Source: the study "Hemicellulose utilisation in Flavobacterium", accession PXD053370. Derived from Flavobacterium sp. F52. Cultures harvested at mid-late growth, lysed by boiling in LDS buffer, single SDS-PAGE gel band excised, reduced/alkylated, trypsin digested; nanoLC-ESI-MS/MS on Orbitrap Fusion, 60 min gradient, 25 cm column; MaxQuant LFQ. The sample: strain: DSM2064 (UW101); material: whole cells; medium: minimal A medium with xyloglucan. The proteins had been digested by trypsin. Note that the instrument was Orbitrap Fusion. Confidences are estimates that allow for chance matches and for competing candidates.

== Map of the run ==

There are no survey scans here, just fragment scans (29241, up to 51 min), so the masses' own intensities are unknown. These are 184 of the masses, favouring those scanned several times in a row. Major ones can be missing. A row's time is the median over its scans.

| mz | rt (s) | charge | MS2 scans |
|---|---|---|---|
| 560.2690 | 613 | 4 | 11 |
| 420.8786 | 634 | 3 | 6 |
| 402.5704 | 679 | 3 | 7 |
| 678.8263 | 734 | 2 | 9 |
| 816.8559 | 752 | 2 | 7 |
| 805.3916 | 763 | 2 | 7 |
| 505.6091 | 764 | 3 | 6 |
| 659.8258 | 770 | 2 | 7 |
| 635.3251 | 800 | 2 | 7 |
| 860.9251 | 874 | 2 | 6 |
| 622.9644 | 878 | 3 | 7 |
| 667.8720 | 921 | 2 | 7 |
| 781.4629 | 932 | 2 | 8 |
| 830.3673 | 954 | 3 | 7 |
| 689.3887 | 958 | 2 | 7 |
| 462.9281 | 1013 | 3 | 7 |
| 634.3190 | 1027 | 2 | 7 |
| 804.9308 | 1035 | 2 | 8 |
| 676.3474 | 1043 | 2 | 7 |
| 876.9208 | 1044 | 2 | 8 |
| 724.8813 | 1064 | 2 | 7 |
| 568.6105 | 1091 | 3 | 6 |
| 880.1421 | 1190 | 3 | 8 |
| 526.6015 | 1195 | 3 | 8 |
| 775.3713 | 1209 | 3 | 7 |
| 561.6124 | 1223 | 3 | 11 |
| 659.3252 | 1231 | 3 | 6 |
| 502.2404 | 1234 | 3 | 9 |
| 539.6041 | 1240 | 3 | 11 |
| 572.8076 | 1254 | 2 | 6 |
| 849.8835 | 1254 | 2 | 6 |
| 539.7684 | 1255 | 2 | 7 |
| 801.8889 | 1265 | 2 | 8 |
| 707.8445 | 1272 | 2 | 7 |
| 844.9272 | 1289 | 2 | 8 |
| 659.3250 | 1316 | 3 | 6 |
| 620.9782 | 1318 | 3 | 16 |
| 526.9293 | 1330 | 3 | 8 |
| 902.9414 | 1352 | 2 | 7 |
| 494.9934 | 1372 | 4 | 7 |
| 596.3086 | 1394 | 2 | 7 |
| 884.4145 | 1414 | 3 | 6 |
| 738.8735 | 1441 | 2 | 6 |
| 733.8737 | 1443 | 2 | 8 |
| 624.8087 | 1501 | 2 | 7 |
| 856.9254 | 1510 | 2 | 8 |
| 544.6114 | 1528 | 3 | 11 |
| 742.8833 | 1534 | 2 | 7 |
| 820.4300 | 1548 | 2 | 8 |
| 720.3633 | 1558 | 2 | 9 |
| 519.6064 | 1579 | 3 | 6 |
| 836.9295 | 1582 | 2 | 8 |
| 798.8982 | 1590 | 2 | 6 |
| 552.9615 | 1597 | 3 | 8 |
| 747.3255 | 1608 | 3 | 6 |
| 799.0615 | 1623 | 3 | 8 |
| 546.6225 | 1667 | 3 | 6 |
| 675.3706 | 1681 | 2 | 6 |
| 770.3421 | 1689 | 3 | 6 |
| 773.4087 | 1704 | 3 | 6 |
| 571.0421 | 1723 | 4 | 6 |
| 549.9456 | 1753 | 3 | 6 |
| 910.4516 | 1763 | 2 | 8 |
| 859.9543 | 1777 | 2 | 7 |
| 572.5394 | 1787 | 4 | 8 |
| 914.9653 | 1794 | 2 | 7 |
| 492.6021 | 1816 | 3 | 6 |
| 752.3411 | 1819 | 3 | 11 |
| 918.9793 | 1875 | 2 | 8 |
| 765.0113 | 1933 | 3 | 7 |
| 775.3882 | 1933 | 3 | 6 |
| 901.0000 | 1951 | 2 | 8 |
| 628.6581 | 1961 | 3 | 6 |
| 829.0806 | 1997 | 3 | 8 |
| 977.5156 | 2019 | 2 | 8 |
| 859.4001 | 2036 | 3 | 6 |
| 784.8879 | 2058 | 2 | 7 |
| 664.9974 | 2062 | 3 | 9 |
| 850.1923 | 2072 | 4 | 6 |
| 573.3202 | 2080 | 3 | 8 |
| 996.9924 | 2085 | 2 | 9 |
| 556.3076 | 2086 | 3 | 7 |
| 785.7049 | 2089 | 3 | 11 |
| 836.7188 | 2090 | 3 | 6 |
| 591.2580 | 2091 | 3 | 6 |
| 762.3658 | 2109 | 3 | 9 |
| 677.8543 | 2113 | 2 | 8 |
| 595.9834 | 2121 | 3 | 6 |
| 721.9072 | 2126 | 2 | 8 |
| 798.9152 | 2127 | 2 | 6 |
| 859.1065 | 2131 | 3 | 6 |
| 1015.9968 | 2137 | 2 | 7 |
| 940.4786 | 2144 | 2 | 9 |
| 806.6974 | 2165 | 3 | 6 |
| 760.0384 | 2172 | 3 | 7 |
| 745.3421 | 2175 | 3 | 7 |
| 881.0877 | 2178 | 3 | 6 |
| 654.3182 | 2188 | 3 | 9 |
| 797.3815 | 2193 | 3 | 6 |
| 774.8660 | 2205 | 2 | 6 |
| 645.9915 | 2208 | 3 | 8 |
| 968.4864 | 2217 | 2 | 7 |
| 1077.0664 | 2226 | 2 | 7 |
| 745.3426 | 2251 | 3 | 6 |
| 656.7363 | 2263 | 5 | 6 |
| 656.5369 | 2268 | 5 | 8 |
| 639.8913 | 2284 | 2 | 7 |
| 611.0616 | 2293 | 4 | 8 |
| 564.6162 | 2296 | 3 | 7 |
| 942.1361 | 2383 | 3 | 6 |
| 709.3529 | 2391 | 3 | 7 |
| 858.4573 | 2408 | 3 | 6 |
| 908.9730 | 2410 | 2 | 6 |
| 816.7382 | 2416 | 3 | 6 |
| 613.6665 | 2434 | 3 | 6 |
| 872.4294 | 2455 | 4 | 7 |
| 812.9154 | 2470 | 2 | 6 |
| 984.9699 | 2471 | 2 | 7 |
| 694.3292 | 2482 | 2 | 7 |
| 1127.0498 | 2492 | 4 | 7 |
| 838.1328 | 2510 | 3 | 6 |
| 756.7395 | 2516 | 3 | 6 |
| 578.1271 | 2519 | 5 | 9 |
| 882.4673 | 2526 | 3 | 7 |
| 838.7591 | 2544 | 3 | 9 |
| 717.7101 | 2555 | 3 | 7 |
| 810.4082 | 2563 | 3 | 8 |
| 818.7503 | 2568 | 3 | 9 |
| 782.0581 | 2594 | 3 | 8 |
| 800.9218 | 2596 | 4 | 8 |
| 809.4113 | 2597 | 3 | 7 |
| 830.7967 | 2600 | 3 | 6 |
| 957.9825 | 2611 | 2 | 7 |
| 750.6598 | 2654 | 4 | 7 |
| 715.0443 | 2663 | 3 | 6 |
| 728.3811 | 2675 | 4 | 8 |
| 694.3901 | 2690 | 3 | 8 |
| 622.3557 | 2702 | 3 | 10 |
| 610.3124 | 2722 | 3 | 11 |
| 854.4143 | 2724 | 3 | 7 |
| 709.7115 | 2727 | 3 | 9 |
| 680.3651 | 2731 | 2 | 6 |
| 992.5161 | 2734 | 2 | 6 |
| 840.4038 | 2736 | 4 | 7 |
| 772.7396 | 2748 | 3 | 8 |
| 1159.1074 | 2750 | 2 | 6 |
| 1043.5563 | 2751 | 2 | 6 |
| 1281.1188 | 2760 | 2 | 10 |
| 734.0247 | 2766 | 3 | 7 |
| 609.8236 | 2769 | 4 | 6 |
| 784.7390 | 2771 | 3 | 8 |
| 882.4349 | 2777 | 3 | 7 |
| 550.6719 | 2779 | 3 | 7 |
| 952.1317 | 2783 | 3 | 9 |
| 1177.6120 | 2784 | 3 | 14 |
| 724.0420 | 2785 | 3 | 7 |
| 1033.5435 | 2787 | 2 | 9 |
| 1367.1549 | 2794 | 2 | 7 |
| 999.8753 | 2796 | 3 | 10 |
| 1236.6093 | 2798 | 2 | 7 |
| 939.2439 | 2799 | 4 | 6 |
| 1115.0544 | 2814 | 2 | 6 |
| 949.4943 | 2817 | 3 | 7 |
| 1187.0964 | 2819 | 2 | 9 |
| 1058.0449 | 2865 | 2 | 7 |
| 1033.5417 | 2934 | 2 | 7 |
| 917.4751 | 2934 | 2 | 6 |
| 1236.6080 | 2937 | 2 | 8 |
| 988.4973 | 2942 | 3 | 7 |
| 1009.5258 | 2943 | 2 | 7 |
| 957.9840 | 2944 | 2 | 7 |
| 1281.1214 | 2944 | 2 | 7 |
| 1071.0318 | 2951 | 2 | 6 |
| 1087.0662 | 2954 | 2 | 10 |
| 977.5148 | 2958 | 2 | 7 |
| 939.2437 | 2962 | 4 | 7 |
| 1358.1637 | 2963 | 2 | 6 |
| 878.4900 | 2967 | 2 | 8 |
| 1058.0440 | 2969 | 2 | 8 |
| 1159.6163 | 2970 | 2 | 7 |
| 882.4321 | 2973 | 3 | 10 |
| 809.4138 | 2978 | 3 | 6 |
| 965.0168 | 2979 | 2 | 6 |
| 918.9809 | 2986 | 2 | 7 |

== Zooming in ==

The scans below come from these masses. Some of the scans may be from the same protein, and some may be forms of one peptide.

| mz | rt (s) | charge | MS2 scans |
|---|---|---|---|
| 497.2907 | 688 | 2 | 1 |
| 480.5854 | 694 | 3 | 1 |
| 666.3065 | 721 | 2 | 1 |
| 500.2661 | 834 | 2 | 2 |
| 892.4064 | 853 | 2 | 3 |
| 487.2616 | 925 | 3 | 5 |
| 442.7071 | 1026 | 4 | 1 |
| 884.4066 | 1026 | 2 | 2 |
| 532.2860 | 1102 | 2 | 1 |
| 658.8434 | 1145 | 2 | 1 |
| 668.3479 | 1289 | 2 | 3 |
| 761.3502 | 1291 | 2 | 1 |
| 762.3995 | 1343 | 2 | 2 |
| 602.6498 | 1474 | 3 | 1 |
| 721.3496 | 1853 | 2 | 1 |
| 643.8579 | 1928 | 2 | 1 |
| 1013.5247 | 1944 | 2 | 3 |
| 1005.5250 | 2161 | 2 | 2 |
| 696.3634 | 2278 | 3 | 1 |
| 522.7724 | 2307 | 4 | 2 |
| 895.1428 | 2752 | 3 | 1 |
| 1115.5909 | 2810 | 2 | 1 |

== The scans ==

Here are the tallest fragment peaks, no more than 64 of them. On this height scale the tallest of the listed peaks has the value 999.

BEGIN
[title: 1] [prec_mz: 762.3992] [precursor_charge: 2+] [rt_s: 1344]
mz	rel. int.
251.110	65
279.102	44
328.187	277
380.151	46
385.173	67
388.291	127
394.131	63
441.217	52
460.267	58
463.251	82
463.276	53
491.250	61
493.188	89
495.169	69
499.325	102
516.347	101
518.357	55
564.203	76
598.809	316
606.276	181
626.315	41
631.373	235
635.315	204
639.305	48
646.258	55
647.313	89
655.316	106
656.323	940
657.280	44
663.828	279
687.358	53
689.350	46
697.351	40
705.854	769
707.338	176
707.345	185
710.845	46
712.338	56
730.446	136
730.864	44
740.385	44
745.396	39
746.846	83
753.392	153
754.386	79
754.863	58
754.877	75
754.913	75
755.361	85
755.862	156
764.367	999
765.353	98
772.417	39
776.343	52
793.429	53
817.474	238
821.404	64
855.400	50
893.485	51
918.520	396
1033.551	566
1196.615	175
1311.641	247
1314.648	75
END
Fragment assignments:
- 388.291: y3 +LKK
- 516.347: y4 +Q
- 631.373: y5 +D
- 730.446: y6 +V
- 817.474: y7 +S
- 918.520: y8 +T
- 1033.551: y9 +D
- 1196.615: y10 +Y
- 598.809: y10++
- 1311.641: y11 +D
- 656.323: y11++
- 705.854: y12++ +V
- 328.187: b3 +IVD
- 491.250: b4 +Y
- 606.276: b5 +D
- 689.350: b12++
- 499.325: y4-NH3
- 647.313: y11-H2O++
- 697.351: y12-NH3++
- 776.343: b7-H2O
- 463.251: a4
- 753.392: parent-H2O++
- 495.169: internal DYDT
Best match: IVDYDTSVDQLKK (firm, 99%)

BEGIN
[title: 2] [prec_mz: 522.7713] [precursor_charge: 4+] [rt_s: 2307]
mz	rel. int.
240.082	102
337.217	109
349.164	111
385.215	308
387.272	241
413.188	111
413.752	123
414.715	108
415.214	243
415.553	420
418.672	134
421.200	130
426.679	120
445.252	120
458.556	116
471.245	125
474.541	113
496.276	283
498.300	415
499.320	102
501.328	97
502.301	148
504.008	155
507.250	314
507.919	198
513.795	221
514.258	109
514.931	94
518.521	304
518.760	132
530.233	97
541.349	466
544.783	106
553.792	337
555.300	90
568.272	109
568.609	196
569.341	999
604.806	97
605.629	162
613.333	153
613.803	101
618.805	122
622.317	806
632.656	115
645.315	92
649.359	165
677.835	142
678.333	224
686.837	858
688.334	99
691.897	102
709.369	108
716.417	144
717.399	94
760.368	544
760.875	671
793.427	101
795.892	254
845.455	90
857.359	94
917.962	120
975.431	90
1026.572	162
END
Fragment assignments:
- 387.272: y3 +LVR
- 502.301: y4 +D
- 649.359: y5 +F
- 496.276: y7++ +RW
- 553.792: y8++ +D
- 622.317: y9++ +H
- 415.214: y9+++
- 686.837: y10++ +E
- 760.368: y11++ +F
- 507.250: y11+++
- 795.892: y12++ +A
- 385.215: b3 +RVE
- 498.300: b4 +L
- 569.341: b5 +A
- 716.417: b6 +F
- 845.455: b7 +E
- 605.629: b14+++
- 544.783: y8-H2O++
- 613.803: y9-NH3++
- 677.835: y10-H2O++
- 678.333: y10-NH3++
- 414.715: b7-NH3++
- 618.805: b10-NH3++
- 518.521: parent-NH3++++
- 760.875: y11++ isotope
Best match: RVELAFEHDRWFDLVR (firm, 99%)

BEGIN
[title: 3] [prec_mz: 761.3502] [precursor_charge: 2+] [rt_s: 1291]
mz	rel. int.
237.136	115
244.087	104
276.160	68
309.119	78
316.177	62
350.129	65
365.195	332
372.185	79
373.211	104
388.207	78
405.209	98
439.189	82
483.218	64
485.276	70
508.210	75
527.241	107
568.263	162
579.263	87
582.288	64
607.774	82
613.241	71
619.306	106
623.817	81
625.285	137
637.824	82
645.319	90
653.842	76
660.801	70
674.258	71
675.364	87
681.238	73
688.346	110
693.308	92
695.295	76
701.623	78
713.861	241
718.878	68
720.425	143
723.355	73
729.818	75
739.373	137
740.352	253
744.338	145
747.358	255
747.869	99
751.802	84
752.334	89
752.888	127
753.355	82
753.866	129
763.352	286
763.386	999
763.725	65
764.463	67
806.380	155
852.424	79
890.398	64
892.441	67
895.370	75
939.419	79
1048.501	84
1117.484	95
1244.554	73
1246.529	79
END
Fragment assignments:
- 276.160: y2 +EK
- 373.211: y3 +P
- 1117.484: y9
- 405.209: b3 +FKE
- 1246.529: b10
- 752.334: parent-H2O++
Best match: FKEMYSEYAPEK (good, 90%)
From: ABC transporter-like protein (NU08_0265, A0A444W580, Flavobacterium anhuiense)

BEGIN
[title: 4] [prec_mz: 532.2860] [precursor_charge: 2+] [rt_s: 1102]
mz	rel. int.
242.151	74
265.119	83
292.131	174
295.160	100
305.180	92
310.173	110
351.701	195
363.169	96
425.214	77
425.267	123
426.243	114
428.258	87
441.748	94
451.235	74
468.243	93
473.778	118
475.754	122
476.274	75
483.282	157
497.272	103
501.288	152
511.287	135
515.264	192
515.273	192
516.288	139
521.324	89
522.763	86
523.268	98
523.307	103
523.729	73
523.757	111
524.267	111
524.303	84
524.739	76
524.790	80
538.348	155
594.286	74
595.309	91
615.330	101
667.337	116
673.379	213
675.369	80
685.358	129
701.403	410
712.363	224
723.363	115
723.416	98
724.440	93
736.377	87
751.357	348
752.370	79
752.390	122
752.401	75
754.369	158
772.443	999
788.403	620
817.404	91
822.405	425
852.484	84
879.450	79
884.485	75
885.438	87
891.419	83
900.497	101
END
Fragment assignments:
- 425.267: y3 +IHR
- 538.348: y4 +I
- 701.403: y5 +Y
- 772.443: y6 +A
- 900.497: y7 +Q
- 292.131: b2 +YQ
- 363.169: b3 +A
- 752.401: b6 +YII
- 521.324: y4-NH3
Best match: YQAYIIHR (firm, 99%)

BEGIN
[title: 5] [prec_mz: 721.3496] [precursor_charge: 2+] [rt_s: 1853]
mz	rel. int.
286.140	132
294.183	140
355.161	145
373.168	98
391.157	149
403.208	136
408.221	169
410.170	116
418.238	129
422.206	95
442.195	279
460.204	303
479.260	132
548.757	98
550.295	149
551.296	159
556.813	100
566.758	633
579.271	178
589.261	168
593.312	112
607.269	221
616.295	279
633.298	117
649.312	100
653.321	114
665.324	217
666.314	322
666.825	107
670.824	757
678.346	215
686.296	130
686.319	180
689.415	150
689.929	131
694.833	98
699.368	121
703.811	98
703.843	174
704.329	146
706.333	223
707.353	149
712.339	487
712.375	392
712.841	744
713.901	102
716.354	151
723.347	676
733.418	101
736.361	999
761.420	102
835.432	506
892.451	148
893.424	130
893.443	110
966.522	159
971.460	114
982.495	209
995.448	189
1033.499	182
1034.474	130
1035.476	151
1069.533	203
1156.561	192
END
Fragment assignments:
- 294.183: y2 +FK
- 408.221: y3 +N
- 479.260: y4 +A
- 550.295: y5 +A
- 665.324: y6 +D
- 736.361: y7 +A
- 835.432: y8 +V
- 982.495: y9 +F
- 1069.533: y10 +S
- 1156.561: y11 +S
- 670.824: y13++ +PS
- 286.140: b3 +TPS
- 373.168: b4 +S
- 460.204: b5 +S
- 607.269: b6 +F
- 706.333: b7 +V
- 1034.474: b11
- 355.161: b4-H2O
- 442.195: b5-H2O
- 589.261: b6-H2O
- 579.271: a6
- 678.346: a7
- 712.339: parent-H2O++
- 712.841: parent-NH3++
- 1035.476: b11 isotope
Best match: TPSSSFVADAANFK (firm, 99%)

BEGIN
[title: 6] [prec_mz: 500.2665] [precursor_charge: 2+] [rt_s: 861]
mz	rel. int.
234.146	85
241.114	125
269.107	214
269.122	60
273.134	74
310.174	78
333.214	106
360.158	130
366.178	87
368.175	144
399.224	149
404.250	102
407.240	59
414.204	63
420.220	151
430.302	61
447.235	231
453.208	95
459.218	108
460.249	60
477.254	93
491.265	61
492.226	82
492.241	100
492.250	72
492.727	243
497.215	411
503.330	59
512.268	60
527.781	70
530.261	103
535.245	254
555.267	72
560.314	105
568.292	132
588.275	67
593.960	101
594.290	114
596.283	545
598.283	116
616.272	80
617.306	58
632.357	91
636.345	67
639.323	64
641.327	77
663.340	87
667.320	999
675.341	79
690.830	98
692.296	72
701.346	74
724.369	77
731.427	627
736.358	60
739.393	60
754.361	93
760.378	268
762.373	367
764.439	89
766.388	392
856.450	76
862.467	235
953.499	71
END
Fragment assignments:
- 234.146: y2 +SK
- 333.214: y3 +V
- 404.250: y4 +A
- 632.357: y6 +EV
- 731.427: y7 +V
- 862.467: y8 +M
- 269.107: b2 +HM
- 368.175: b3 +V
- 497.215: b4 +E
- 596.283: b5 +V
- 667.320: b6 +A
- 766.388: b7 +V
- 241.114: a2
- 568.292: a5
- 639.323: a6
- 491.265: parent-H2O++
- 360.158: internal MVE
- 399.224: internal VEVA
Best match: HMVEVAVSK (firm, 99%)

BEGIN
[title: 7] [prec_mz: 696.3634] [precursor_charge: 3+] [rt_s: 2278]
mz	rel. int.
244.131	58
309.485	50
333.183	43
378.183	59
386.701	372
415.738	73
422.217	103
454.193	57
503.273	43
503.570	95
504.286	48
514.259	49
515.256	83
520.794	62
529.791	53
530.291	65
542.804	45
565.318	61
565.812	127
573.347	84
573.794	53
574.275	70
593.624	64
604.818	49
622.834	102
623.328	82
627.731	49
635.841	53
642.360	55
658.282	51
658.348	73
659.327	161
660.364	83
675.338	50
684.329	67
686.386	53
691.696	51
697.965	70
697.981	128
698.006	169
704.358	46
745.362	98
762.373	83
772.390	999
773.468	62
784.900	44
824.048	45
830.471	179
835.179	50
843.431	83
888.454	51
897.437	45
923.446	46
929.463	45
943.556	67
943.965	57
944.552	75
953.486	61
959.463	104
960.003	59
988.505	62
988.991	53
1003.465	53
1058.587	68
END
Fragment assignments:
- 333.183: y3 +SAR
- 675.338: y6 +DNI
- 772.390: y7 +P
- 386.701: y7++
- 843.431: y8 +A
- 422.217: y8++
- 515.256: y10++ +AD
- 923.446: y18++
- 573.347: b5
- 660.364: b6 +S
- 773.468: b7 +I
- 830.471: b8 +G
- 415.738: b8++
- 943.556: b9 +L
- 1058.587: b10 +D
- 529.791: b10++
- 565.318: b11++ +A
- 622.834: b12++ +D
- 658.348: b13++ +A
- 378.183: y7-NH3++
- 642.360: b6-H2O
- 520.794: b10-H2O++
- 530.291: b10++ isotope
- 944.552: b9 isotope
Best match: KLPSFSIGLDADAPDNISAR (firm, 99%)

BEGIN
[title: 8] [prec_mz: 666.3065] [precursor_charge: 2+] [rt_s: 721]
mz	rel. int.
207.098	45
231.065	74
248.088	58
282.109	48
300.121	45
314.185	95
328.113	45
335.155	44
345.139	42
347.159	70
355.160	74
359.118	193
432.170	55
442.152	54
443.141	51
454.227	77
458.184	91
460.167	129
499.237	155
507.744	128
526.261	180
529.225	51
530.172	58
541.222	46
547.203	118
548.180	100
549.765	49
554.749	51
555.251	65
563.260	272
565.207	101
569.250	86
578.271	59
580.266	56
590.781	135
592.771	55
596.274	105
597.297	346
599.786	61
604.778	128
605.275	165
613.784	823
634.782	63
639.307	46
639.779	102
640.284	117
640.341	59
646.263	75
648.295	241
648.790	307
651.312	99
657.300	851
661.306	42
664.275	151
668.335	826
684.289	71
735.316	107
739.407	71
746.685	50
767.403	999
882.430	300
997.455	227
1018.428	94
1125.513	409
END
Fragment assignments:
- 207.098: y2 +TS
- 335.155: y3 +Q
- 565.207: y5 +DD
- 664.275: y6 +V
- 735.316: y7 +A
- 1018.428: y10 +PDA
- 526.261: b5
- 597.297: b6 +A
- 668.335: b7 +A
- 767.403: b8 +V
- 882.430: b9 +D
- 997.455: b10 +D
- 1125.513: b11 +Q
- 563.260: b11++
- 613.784: b12++ +T
- 432.170: y4-H2O
- 547.203: y5-H2O
- 548.180: y5-NH3
- 646.263: y6-H2O
- 580.266: b6-NH3
- 651.312: b7-NH3
- 554.749: b11-NH3++
- 604.778: b12-H2O++
- 605.275: b12-NH3++
- 640.341: a7
- 739.407: a8
- 657.300: parent-H2O++
- 345.139: internal DQT
- 355.160: internal APDA
- 359.118: internal DDQ
- 454.227: internal PDAAV
- 458.184: internal VDDQ
- 460.167: internal DDQT
- 555.251: b11-NH3++ isotope
Best match: KNAPDAAVDDQTS (firm, 99%)

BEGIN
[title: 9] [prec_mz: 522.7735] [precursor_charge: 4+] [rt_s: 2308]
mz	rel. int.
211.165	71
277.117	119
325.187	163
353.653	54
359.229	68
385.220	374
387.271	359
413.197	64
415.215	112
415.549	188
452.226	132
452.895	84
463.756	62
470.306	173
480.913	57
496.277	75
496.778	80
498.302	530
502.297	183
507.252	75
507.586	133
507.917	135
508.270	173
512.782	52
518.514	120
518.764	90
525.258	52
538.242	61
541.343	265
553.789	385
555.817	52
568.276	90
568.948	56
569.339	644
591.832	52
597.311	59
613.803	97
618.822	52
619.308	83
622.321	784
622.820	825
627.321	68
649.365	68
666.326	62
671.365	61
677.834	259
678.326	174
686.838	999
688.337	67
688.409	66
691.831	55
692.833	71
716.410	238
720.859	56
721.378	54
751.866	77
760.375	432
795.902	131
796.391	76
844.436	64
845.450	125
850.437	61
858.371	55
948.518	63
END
The same precursor as scan 2 and at about the same time. Recurring here: scan 2's y5, y7++, y8++, y9++, y9+++, y10++, y11++ and y11+++.
Fragment assignments:
- 387.271: y3 +LVR
- 502.297: y4 +D
- 649.365: y5 +F
- 325.187: y5++
- 496.277: y7++ +RW
- 553.789: y8++ +D
- 622.321: y9++ +H
- 415.215: y9+++
- 686.838: y10++ +E
- 760.375: y11++ +F
- 507.252: y11+++
- 385.220: b3 +RVE
- 498.302: b4 +L
- 569.339: b5 +A
- 716.410: b6 +F
- 845.450: b7 +E
- 627.321: b10++ +HDR
- 613.803: y9-NH3++
- 677.834: y10-H2O++
- 678.326: y10-NH3++
- 751.866: y11-NH3++
- 470.306: a4
- 541.343: a5
- 688.409: a6
- 518.514: parent-NH3++++
- 277.117: internal FE
- 496.778: y7++ isotope
- 507.586: y11+++ isotope
- 507.917: y11+++ 2nd isotope
- 518.764: parent-NH3++++ isotope
- 622.820: y9++ isotope
Best match: RVELAFEHDRWFDLVR (firm, 99%)

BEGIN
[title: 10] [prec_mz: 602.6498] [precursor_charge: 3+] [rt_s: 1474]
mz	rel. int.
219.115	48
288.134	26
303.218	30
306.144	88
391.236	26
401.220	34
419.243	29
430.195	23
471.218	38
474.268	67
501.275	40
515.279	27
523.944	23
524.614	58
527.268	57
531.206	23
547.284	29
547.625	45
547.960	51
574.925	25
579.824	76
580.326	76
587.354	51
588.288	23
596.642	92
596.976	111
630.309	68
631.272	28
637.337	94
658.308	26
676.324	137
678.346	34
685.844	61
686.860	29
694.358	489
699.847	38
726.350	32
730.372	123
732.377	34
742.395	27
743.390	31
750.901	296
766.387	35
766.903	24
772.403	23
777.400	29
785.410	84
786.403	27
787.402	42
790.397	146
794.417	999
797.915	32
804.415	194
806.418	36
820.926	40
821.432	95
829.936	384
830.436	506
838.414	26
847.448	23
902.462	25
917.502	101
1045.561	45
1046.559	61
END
Fragment assignments:
- 303.218: y2 +RK
- 547.284: y4 +ED
- 676.324: y5 +E
- 804.415: y6 +K
- 917.502: y7 +I
- 1045.561: y8 +Q
- 579.824: y9++ +L
- 637.337: y10++ +D
- 694.358: y11++ +N
- 750.901: y12++ +I
- 794.417: y13++ +S
- 829.936: y14++ +A
- 219.115: b2 +FA
- 306.144: b3 +S
- 658.308: y5-H2O
- 786.403: y6-H2O
- 787.402: y6-NH3
- 742.395: y12-NH3++
- 785.410: y13-H2O++
- 820.926: y14-H2O++
- 821.432: y14-NH3++
- 288.134: b3-H2O
- 401.220: b4-H2O
- 631.272: b6-NH3
- 685.844: b12-H2O++
- 596.642: parent-H2O+++
- 596.976: parent-NH3+++
- 430.195: internal SIND
- 471.218: internal NDLQ
- 580.326: y9++ isotope
- 830.436: y14++ isotope
Best match: FASINDLQIKEEDRK (firm, 99%)

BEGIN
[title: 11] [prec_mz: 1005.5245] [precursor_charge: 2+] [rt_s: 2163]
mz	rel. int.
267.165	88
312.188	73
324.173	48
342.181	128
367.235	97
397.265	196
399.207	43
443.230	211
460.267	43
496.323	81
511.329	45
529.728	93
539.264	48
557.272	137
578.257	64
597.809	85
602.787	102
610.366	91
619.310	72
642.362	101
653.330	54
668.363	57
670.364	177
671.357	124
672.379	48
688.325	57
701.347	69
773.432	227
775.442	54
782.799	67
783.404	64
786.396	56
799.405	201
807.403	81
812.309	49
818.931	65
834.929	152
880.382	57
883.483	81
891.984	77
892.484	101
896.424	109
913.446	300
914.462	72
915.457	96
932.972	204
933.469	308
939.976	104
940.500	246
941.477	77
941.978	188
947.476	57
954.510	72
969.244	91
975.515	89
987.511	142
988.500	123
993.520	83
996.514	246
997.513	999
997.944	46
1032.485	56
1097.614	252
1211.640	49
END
Fragment assignments:
- 496.323: y4
- 610.366: y5 +N
- 773.432: y6 +Y
- 1097.614: y9 +PQV
- 1211.640: y10 +N
- 834.929: y14++
- 342.181: b3 +MPL
- 443.230: b4 +T
- 557.272: b5 +N
- 670.364: b6 +L
- 799.405: b7 +E
- 913.446: b8 +N
- 597.809: y10-NH3++
- 324.173: b3-H2O
- 539.264: b5-H2O
- 653.330: b6-NH3
- 896.424: b8-NH3
- 642.362: a6
- 996.514: parent-H2O++
- 668.363: internal PLTNLE
Best match: MPLTNLENPQVYNVIHK (firm, 99%)

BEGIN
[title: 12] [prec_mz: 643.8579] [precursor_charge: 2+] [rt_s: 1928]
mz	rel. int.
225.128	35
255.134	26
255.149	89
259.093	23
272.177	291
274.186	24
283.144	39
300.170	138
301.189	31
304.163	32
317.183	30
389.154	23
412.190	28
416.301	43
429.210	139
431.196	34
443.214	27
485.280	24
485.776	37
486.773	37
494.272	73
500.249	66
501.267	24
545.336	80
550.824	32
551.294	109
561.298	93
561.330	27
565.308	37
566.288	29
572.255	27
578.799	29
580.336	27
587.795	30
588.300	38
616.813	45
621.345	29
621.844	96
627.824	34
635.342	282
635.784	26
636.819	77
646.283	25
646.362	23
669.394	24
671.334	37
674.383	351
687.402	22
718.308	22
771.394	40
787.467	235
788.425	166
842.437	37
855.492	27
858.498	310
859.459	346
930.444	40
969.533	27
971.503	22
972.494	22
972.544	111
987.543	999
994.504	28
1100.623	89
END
Fragment assignments:
- 416.301: y3 +IKR
- 545.336: y4 +E
- 674.383: y5 +E
- 787.467: y6 +L
- 858.498: y7 +A
- 987.543: y8 +E
- 494.272: y8++
- 1100.623: y9 +I
- 550.824: y9++
- 300.170: b2 +WI
- 429.210: b3 +E
- 500.249: b4 +A
- 969.533: y8-H2O
- 485.280: y8-H2O++
- 272.177: a2
- 635.342: parent-NH3++
- 259.093: internal EE
- 443.214: internal EALE
Best match: WIEALEEIKR (firm, 99%)

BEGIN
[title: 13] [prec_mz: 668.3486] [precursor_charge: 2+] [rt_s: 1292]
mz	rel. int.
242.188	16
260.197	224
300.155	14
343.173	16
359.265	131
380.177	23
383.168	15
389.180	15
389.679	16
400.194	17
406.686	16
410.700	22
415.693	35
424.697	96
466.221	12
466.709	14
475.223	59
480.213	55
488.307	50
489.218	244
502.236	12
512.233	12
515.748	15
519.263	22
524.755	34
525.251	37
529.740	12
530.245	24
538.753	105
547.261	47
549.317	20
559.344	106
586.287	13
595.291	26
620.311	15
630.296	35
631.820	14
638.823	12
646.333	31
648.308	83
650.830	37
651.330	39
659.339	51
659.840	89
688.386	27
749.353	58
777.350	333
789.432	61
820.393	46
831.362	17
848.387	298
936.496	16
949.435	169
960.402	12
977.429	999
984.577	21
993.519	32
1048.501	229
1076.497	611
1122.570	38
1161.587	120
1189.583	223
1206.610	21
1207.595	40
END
Fragment assignments:
- 260.197: y2 +LK
- 359.265: y3 +V
- 488.307: y4 +E
- 559.344: y5 +A
- 688.386: y6 +E
- 789.432: y7 +T
- 936.496: y8 +F
- 993.519: y9 +G
- 1122.570: y10 +E
- 343.173: b3 +GRE
- 400.194: b4 +G
- 547.261: b5 +F
- 648.308: b6 +T
- 777.350: b7 +E
- 389.180: b7++
- 848.387: b8 +A
- 424.697: b8++
- 977.429: b9 +E
- 489.218: b9++
- 1076.497: b10 +V
- 538.753: b10++
- 1189.583: b11 +L
- 595.291: b11++
- 242.188: y2-H2O
- 383.168: b4-NH3
- 630.296: b6-H2O
- 380.177: b7-H2O++
- 831.362: b8-NH3
- 415.693: b8-H2O++
- 960.402: b9-NH3
- 480.213: b9-H2O++
- 586.287: b11-H2O++
- 519.263: a5
- 620.311: a6
- 749.353: a7
- 820.393: a8
- 949.435: a9
- 1048.501: a10
- 1161.587: a11
- 659.339: parent-H2O++
- 659.840: parent-NH3++
- 300.155: internal AEV
Best match: GREGFTEAEVLK (firm, 99%)

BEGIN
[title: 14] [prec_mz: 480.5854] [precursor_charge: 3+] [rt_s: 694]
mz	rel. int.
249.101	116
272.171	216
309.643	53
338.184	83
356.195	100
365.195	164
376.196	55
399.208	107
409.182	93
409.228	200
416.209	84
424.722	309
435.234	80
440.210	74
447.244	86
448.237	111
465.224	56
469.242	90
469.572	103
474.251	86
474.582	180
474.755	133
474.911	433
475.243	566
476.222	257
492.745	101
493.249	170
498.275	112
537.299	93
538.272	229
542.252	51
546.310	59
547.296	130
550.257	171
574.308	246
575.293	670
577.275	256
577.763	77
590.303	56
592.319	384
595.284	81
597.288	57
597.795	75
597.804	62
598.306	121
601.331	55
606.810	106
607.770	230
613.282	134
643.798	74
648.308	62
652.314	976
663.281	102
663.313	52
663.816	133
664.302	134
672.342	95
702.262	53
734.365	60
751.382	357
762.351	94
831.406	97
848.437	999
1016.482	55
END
Fragment assignments:
- 272.171: y2 +PR
- 409.228: y3 +H
- 538.272: y4 +E
- 652.314: y5 +N
- 751.382: y6 +V
- 376.196: y6++
- 848.437: y7 +P
- 424.722: y7++
- 474.251: y8++ +V
- 606.810: y10++ +QH
- 356.195: b3 +QVQ
- 493.249: b4 +H
- 592.319: b5 +V
- 734.365: y6-NH3
- 831.406: y7-NH3
- 416.209: y7-NH3++
- 597.804: y10-H2O++
- 598.306: y10-NH3++
- 338.184: b3-H2O
- 475.243: b4-H2O
- 476.222: b4-NH3
- 574.308: b5-H2O
- 575.293: b5-NH3
- 672.342: b6-NH3
- 474.582: parent-H2O+++
- 474.911: parent-NH3+++
- 365.195: internal VQH
- 440.210: internal PVNE
- 577.275: internal PVNEH
Best match: QVQHVPVNEHPR (firm, 99%)

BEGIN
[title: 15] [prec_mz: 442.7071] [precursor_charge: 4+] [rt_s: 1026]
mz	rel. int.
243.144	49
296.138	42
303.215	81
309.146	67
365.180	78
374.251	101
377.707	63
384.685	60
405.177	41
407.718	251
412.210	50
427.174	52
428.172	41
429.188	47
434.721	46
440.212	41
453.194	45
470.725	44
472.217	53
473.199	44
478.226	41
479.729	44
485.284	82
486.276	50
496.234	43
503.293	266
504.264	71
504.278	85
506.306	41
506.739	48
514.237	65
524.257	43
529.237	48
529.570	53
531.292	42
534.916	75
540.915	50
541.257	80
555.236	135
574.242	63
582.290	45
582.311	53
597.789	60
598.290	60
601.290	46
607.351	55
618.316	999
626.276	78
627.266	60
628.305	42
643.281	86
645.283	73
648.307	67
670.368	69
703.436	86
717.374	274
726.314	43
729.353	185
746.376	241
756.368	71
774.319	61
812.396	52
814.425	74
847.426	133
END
Fragment assignments:
- 303.215: y2 +KR
- 374.251: y3 +A
- 503.293: y4 +E
- 618.316: y5 +D
- 746.376: y6 +Q
- 847.426: y7 +T
- 524.257: y9++ +AE
- 597.789: y10++ +F
- 648.307: y11++ +T
- 478.226: y12+++ +H
- 540.915: y14+++ +MG
- 473.199: b4
- 574.242: b5 +T
- 485.284: y4-H2O
- 486.276: y4-NH3
- 243.144: y4-H2O++
- 601.290: y5-NH3
- 729.353: y6-NH3
- 365.180: y6-NH3++
- 479.729: y8-H2O++
- 427.174: internal MGHT
- 598.290: y10++ isotope
Best match: FMGHTFAETQDEAKR (firm, 99%)

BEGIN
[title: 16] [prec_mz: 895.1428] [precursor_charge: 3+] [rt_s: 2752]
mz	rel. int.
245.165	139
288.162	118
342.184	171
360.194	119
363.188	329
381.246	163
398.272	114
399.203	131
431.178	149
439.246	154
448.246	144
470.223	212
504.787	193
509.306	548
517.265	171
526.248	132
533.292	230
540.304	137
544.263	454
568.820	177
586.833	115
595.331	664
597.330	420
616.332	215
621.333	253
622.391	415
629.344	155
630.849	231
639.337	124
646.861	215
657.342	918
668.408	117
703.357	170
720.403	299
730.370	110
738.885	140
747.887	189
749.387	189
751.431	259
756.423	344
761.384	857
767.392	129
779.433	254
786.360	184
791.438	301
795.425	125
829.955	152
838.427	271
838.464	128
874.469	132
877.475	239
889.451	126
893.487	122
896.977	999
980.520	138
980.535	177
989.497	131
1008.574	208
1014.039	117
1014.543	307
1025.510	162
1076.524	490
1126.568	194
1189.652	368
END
Fragment assignments:
- 621.333: y5
- 720.403: y6 +V
- 791.438: y7 +A
- 1189.652: y11
- 595.331: y11++
- 630.849: y12++ +A
- 779.433: y15++ +PSL
- 829.955: y16++ +T
- 1014.039: y20++
- 544.263: b5
- 657.342: b6 +L
- 1025.510: b10
- 1126.568: b11 +T
- 874.469: y8-H2O
- 526.248: b5-H2O
- 639.337: b6-H2O
- 629.344: a6
- 431.178: internal TEAE
- 470.223: internal PDGVT
Best match: LTEAELPDGVTPSLAPLSTAVGEIFR (good, 90%)

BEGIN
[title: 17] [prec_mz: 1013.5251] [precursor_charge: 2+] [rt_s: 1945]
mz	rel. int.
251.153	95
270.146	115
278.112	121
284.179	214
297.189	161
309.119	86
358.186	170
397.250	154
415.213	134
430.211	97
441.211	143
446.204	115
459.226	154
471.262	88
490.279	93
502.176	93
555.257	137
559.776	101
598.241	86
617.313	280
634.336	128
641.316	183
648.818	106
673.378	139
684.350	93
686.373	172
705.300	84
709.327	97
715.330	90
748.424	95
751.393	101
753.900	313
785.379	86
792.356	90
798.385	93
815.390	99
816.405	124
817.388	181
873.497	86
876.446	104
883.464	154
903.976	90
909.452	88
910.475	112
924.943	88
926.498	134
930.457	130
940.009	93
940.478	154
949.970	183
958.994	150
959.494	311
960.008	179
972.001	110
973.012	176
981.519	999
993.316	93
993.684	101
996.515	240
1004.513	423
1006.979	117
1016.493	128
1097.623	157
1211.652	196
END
Against scan 11, the neutral mass is about 16.00 Da heavier. Recurring here: that scan's y9 and y10. Moved by the same mass: scan 11's b3 to 358.186, b4 to 459.226, b7 to 815.390.
Fragment assignments:
- 397.250: y3 +IHK
- 1097.623: y9
- 1211.652: y10 +N
- 940.009: y16++
- 358.186: b3 +M(ox)PL
- 459.226: b4 +T
- 815.390: b7 +NLE
- 940.478: b16++
- 441.211: b4-H2O
- 555.257: b5-H2O
- 798.385: b7-NH3
- 1004.513: parent-H2O++
Best match: M(ox)PLTNLENPQVYNVIHK (good, 90%)

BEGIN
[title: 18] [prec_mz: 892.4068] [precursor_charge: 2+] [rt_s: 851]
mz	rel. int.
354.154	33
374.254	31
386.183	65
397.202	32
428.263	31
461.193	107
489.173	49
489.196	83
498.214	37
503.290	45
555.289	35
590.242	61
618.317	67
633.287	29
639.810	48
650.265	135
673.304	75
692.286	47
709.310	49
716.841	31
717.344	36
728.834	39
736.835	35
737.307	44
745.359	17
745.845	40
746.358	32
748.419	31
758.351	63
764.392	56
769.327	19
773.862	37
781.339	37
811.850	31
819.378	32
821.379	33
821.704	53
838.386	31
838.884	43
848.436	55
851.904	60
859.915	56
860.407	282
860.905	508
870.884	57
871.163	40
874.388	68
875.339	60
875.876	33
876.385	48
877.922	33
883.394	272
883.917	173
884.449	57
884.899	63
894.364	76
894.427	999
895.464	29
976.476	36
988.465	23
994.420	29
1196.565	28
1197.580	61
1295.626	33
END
Relative to scan 15, the neutral mass is about 16.00 Da heavier. Shared peaks include scan 15's y3, y4 and y5. Moved by the same mass: that scan's b4 to 489.196, b5 to 590.242.
Fragment assignments:
- 374.254: y3 +AKR
- 503.290: y4 +E
- 618.317: y5 +D
- 976.476: y8 +ETQ
- 1295.626: y11 +TFA
- 716.841: y12++ +H
- 745.359: y13++ +G
- 489.196: b4
- 590.242: b5 +T
- 737.307: b6 +F
- 639.810: y11-NH3++
- 736.835: y13-NH3++
- 709.310: a6
- 860.407: parent-CH4SO++
- 883.394: parent-H2O++
- 717.344: y12++ isotope
- 860.905: parent-CH4SO++ isotope
Best match: FM(ox)GHTFAETQDEAKR (firm, 99%)

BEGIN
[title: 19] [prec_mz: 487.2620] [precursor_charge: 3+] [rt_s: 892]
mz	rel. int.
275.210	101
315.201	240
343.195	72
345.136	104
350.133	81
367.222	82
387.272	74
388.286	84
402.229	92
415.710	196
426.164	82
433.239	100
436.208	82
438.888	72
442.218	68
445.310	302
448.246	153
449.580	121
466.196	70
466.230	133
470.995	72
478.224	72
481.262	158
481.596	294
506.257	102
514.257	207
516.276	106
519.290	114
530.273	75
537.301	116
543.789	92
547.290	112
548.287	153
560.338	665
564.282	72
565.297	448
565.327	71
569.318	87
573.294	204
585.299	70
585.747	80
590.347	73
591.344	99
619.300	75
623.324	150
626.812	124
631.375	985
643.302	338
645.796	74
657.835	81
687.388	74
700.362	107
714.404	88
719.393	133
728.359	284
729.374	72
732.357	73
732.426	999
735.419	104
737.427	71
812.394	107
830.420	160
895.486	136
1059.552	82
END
Fragment assignments:
- 275.210: y2 +KK
- 388.286: y3 +L
- 445.310: y4 +G
- 560.338: y5 +D
- 631.375: y6 +A
- 732.426: y7 +T
- 895.486: y8 +Y
- 448.246: y8++
- 573.294: y10++ +SY
- 315.201: b3 +SKV
- 402.229: b4 +S
- 565.297: b5 +Y
- 728.359: b6 +Y
- 714.404: y7-H2O
- 564.282: y10-H2O++
- 547.290: b5-H2O
- 537.301: a5
- 700.362: a6
- 481.262: parent-H2O+++
- 345.136: internal TADG
Best match: SKVSYYTADGLKK (firm, 99%)

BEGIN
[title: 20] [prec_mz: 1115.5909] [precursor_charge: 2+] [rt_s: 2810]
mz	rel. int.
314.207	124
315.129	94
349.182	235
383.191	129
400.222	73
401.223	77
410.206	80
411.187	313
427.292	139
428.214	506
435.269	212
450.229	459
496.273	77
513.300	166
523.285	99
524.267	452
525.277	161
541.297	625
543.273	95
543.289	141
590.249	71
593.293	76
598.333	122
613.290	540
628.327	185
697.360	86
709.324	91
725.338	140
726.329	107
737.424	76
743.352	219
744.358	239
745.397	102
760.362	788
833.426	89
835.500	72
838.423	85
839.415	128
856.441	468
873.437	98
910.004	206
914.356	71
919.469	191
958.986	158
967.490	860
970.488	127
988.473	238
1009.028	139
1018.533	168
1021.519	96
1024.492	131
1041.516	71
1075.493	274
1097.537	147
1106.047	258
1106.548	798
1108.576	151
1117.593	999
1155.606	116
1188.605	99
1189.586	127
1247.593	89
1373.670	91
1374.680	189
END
Fragment assignments:
- 435.269: y3 +FLR
- 598.333: y4 +Y
- 745.397: y5 +F
- 919.469: y7 +SS
- 1018.533: y8 +V
- 1374.680: y11 +QDI
- 958.986: y16++
- 314.207: b3 +TIV
- 427.292: b4 +I
Best match: TIVITDNVQDIVSSFYFLR (good, 90%)
Probable second peptide in the scan: QADLISDINALSDIFYTSSR, 2+, precursor 1115.05. Ions: b3 315.129, y3 349.182, b4 428.214, y4 450.229, b5 541.297, y5 613.290, b6 628.327, b7 743.352, y6 760.362, b8 856.441, b9 970.488, y8 988.473, b10 1041.516, y12 1373.670

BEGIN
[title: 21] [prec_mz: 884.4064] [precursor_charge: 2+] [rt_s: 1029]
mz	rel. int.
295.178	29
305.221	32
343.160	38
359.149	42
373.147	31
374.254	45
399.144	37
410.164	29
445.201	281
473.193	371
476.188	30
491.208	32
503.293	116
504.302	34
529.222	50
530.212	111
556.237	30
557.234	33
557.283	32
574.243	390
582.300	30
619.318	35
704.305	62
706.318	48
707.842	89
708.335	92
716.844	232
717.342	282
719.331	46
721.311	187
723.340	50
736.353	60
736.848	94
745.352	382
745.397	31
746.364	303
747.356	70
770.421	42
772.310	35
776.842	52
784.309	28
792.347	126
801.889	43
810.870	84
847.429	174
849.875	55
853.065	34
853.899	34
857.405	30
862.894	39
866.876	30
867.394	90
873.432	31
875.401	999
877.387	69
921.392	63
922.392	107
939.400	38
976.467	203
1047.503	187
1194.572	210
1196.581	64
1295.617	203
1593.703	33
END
The same neutral mass as scan 15, at another charge and at about the same time. The peaks in common include that scan's b4, b5, y3, y4 and y7.
Fragment assignments:
- 374.254: y3 +AKR
- 503.293: y4 +E
- 847.429: y7 +TQD
- 976.467: y8 +E
- 1047.503: y9 +A
- 1194.572: y10 +F
- 1295.617: y11 +T
- 716.844: y12++ +H
- 745.352: y13++ +G
- 810.870: y14++ +M
- 473.193: b4
- 574.243: b5 +T
- 721.311: b6 +F
- 792.347: b7 +A
- 921.392: b8 +E
- 1593.703: b14
- 707.842: y12-H2O++
- 708.335: y12-NH3++
- 736.353: y13-H2O++
- 736.848: y13-NH3++
- 556.237: b5-H2O
- 445.201: a4
- 875.401: parent-H2O++
- 717.342: y12++ isotope
Best match: FMGHTFAETQDEAKR (firm, 99%)

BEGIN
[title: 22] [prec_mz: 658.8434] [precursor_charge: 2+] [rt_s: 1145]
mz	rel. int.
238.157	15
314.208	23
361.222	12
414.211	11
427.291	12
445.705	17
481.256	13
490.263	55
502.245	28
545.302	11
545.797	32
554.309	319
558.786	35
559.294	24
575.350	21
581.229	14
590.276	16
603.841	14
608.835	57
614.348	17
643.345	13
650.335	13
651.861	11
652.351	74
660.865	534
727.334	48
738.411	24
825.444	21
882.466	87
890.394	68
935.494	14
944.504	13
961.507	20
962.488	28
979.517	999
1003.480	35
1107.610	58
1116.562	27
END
Fragment assignments:
- 590.276: y5
- 727.334: y6 +H
- 890.394: y7 +Y
- 445.705: y7++
- 1003.480: y8 +L
- 502.245: y8++
- 1116.562: y9 +I
- 558.786: y9++
- 314.208: b3 +SII
- 427.291: b4 +L
- 650.335: parent-NH3++
Best match: SIILYHDEAQK (good, 90%)

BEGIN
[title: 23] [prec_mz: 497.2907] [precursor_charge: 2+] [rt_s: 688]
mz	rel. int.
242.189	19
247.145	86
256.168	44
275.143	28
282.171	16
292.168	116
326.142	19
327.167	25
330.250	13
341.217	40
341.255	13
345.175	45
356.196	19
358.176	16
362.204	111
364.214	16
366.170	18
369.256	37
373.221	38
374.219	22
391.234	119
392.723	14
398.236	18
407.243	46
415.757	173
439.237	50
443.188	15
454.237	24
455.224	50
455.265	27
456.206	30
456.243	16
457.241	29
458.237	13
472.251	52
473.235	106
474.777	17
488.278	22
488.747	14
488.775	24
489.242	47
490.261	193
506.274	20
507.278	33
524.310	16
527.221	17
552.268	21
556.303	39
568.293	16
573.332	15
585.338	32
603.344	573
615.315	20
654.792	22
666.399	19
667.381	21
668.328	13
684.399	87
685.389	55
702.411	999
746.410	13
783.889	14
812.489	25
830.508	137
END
Fragment assignments:
- 362.204: y3 +NTK
- 490.261: y4 +Q
- 603.344: y5 +I
- 702.411: y6 +V
- 830.508: y7 +K
- 415.757: y7++
- 292.168: b2 +YK
- 391.234: b3 +V
- 746.410: b6 +IQN
- 345.175: y3-NH3
- 472.251: y4-H2O
- 473.235: y4-NH3
- 585.338: y5-H2O
- 684.399: y6-H2O
- 685.389: y6-NH3
- 812.489: y7-H2O
- 407.243: y7-NH3++
- 275.143: b2-NH3
- 373.221: b3-H2O
- 488.278: parent-H2O++
- 488.775: parent-NH3++
- 341.217: internal VIQ
- 341.255: internal KVI
- 457.241: internal IQNT
Best match: YKVIQNTK (firm, 99%)

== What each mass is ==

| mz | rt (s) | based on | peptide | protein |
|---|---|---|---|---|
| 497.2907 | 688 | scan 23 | YKVIQNTK | - |
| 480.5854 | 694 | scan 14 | QVQHVPVNEHPR | - |
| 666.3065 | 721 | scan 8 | KNAPDAAVDDQTS | - |
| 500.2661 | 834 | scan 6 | HMVEVAVSK | - |
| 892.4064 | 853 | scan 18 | FM(ox)GHTFAETQDEAKR | - |
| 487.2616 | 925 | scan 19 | SKVSYYTADGLKK | - |
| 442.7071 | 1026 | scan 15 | FMGHTFAETQDEAKR | - |
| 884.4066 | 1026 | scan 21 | FMGHTFAETQDEAKR | - |
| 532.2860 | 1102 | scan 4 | YQAYIIHR | - |
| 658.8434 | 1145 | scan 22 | SIILYHDEAQK | - |
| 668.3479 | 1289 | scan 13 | GREGFTEAEVLK | - |
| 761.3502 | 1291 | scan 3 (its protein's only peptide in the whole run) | FKEMYSEYAPEK | ABC transporter-like protein (A0A444W580) (rests on one peptide) |
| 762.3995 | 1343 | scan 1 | IVDYDTSVDQLKK | - |
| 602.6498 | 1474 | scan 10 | FASINDLQIKEEDRK | - |
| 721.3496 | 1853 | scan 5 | TPSSSFVADAANFK | - |
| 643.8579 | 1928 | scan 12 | WIEALEEIKR | - |
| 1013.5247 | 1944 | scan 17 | M(ox)PLTNLENPQVYNVIHK | - |
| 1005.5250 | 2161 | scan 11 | MPLTNLENPQVYNVIHK | - |
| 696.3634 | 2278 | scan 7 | KLPSFSIGLDADAPDNISAR | - |
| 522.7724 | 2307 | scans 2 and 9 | RVELAFEHDRWFDLVR | - |
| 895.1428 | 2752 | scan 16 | LTEAELPDGVTPSLAPLSTAVGEIFR | - |
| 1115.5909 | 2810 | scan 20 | TIVITDNVQDIVSSFYFLR | - |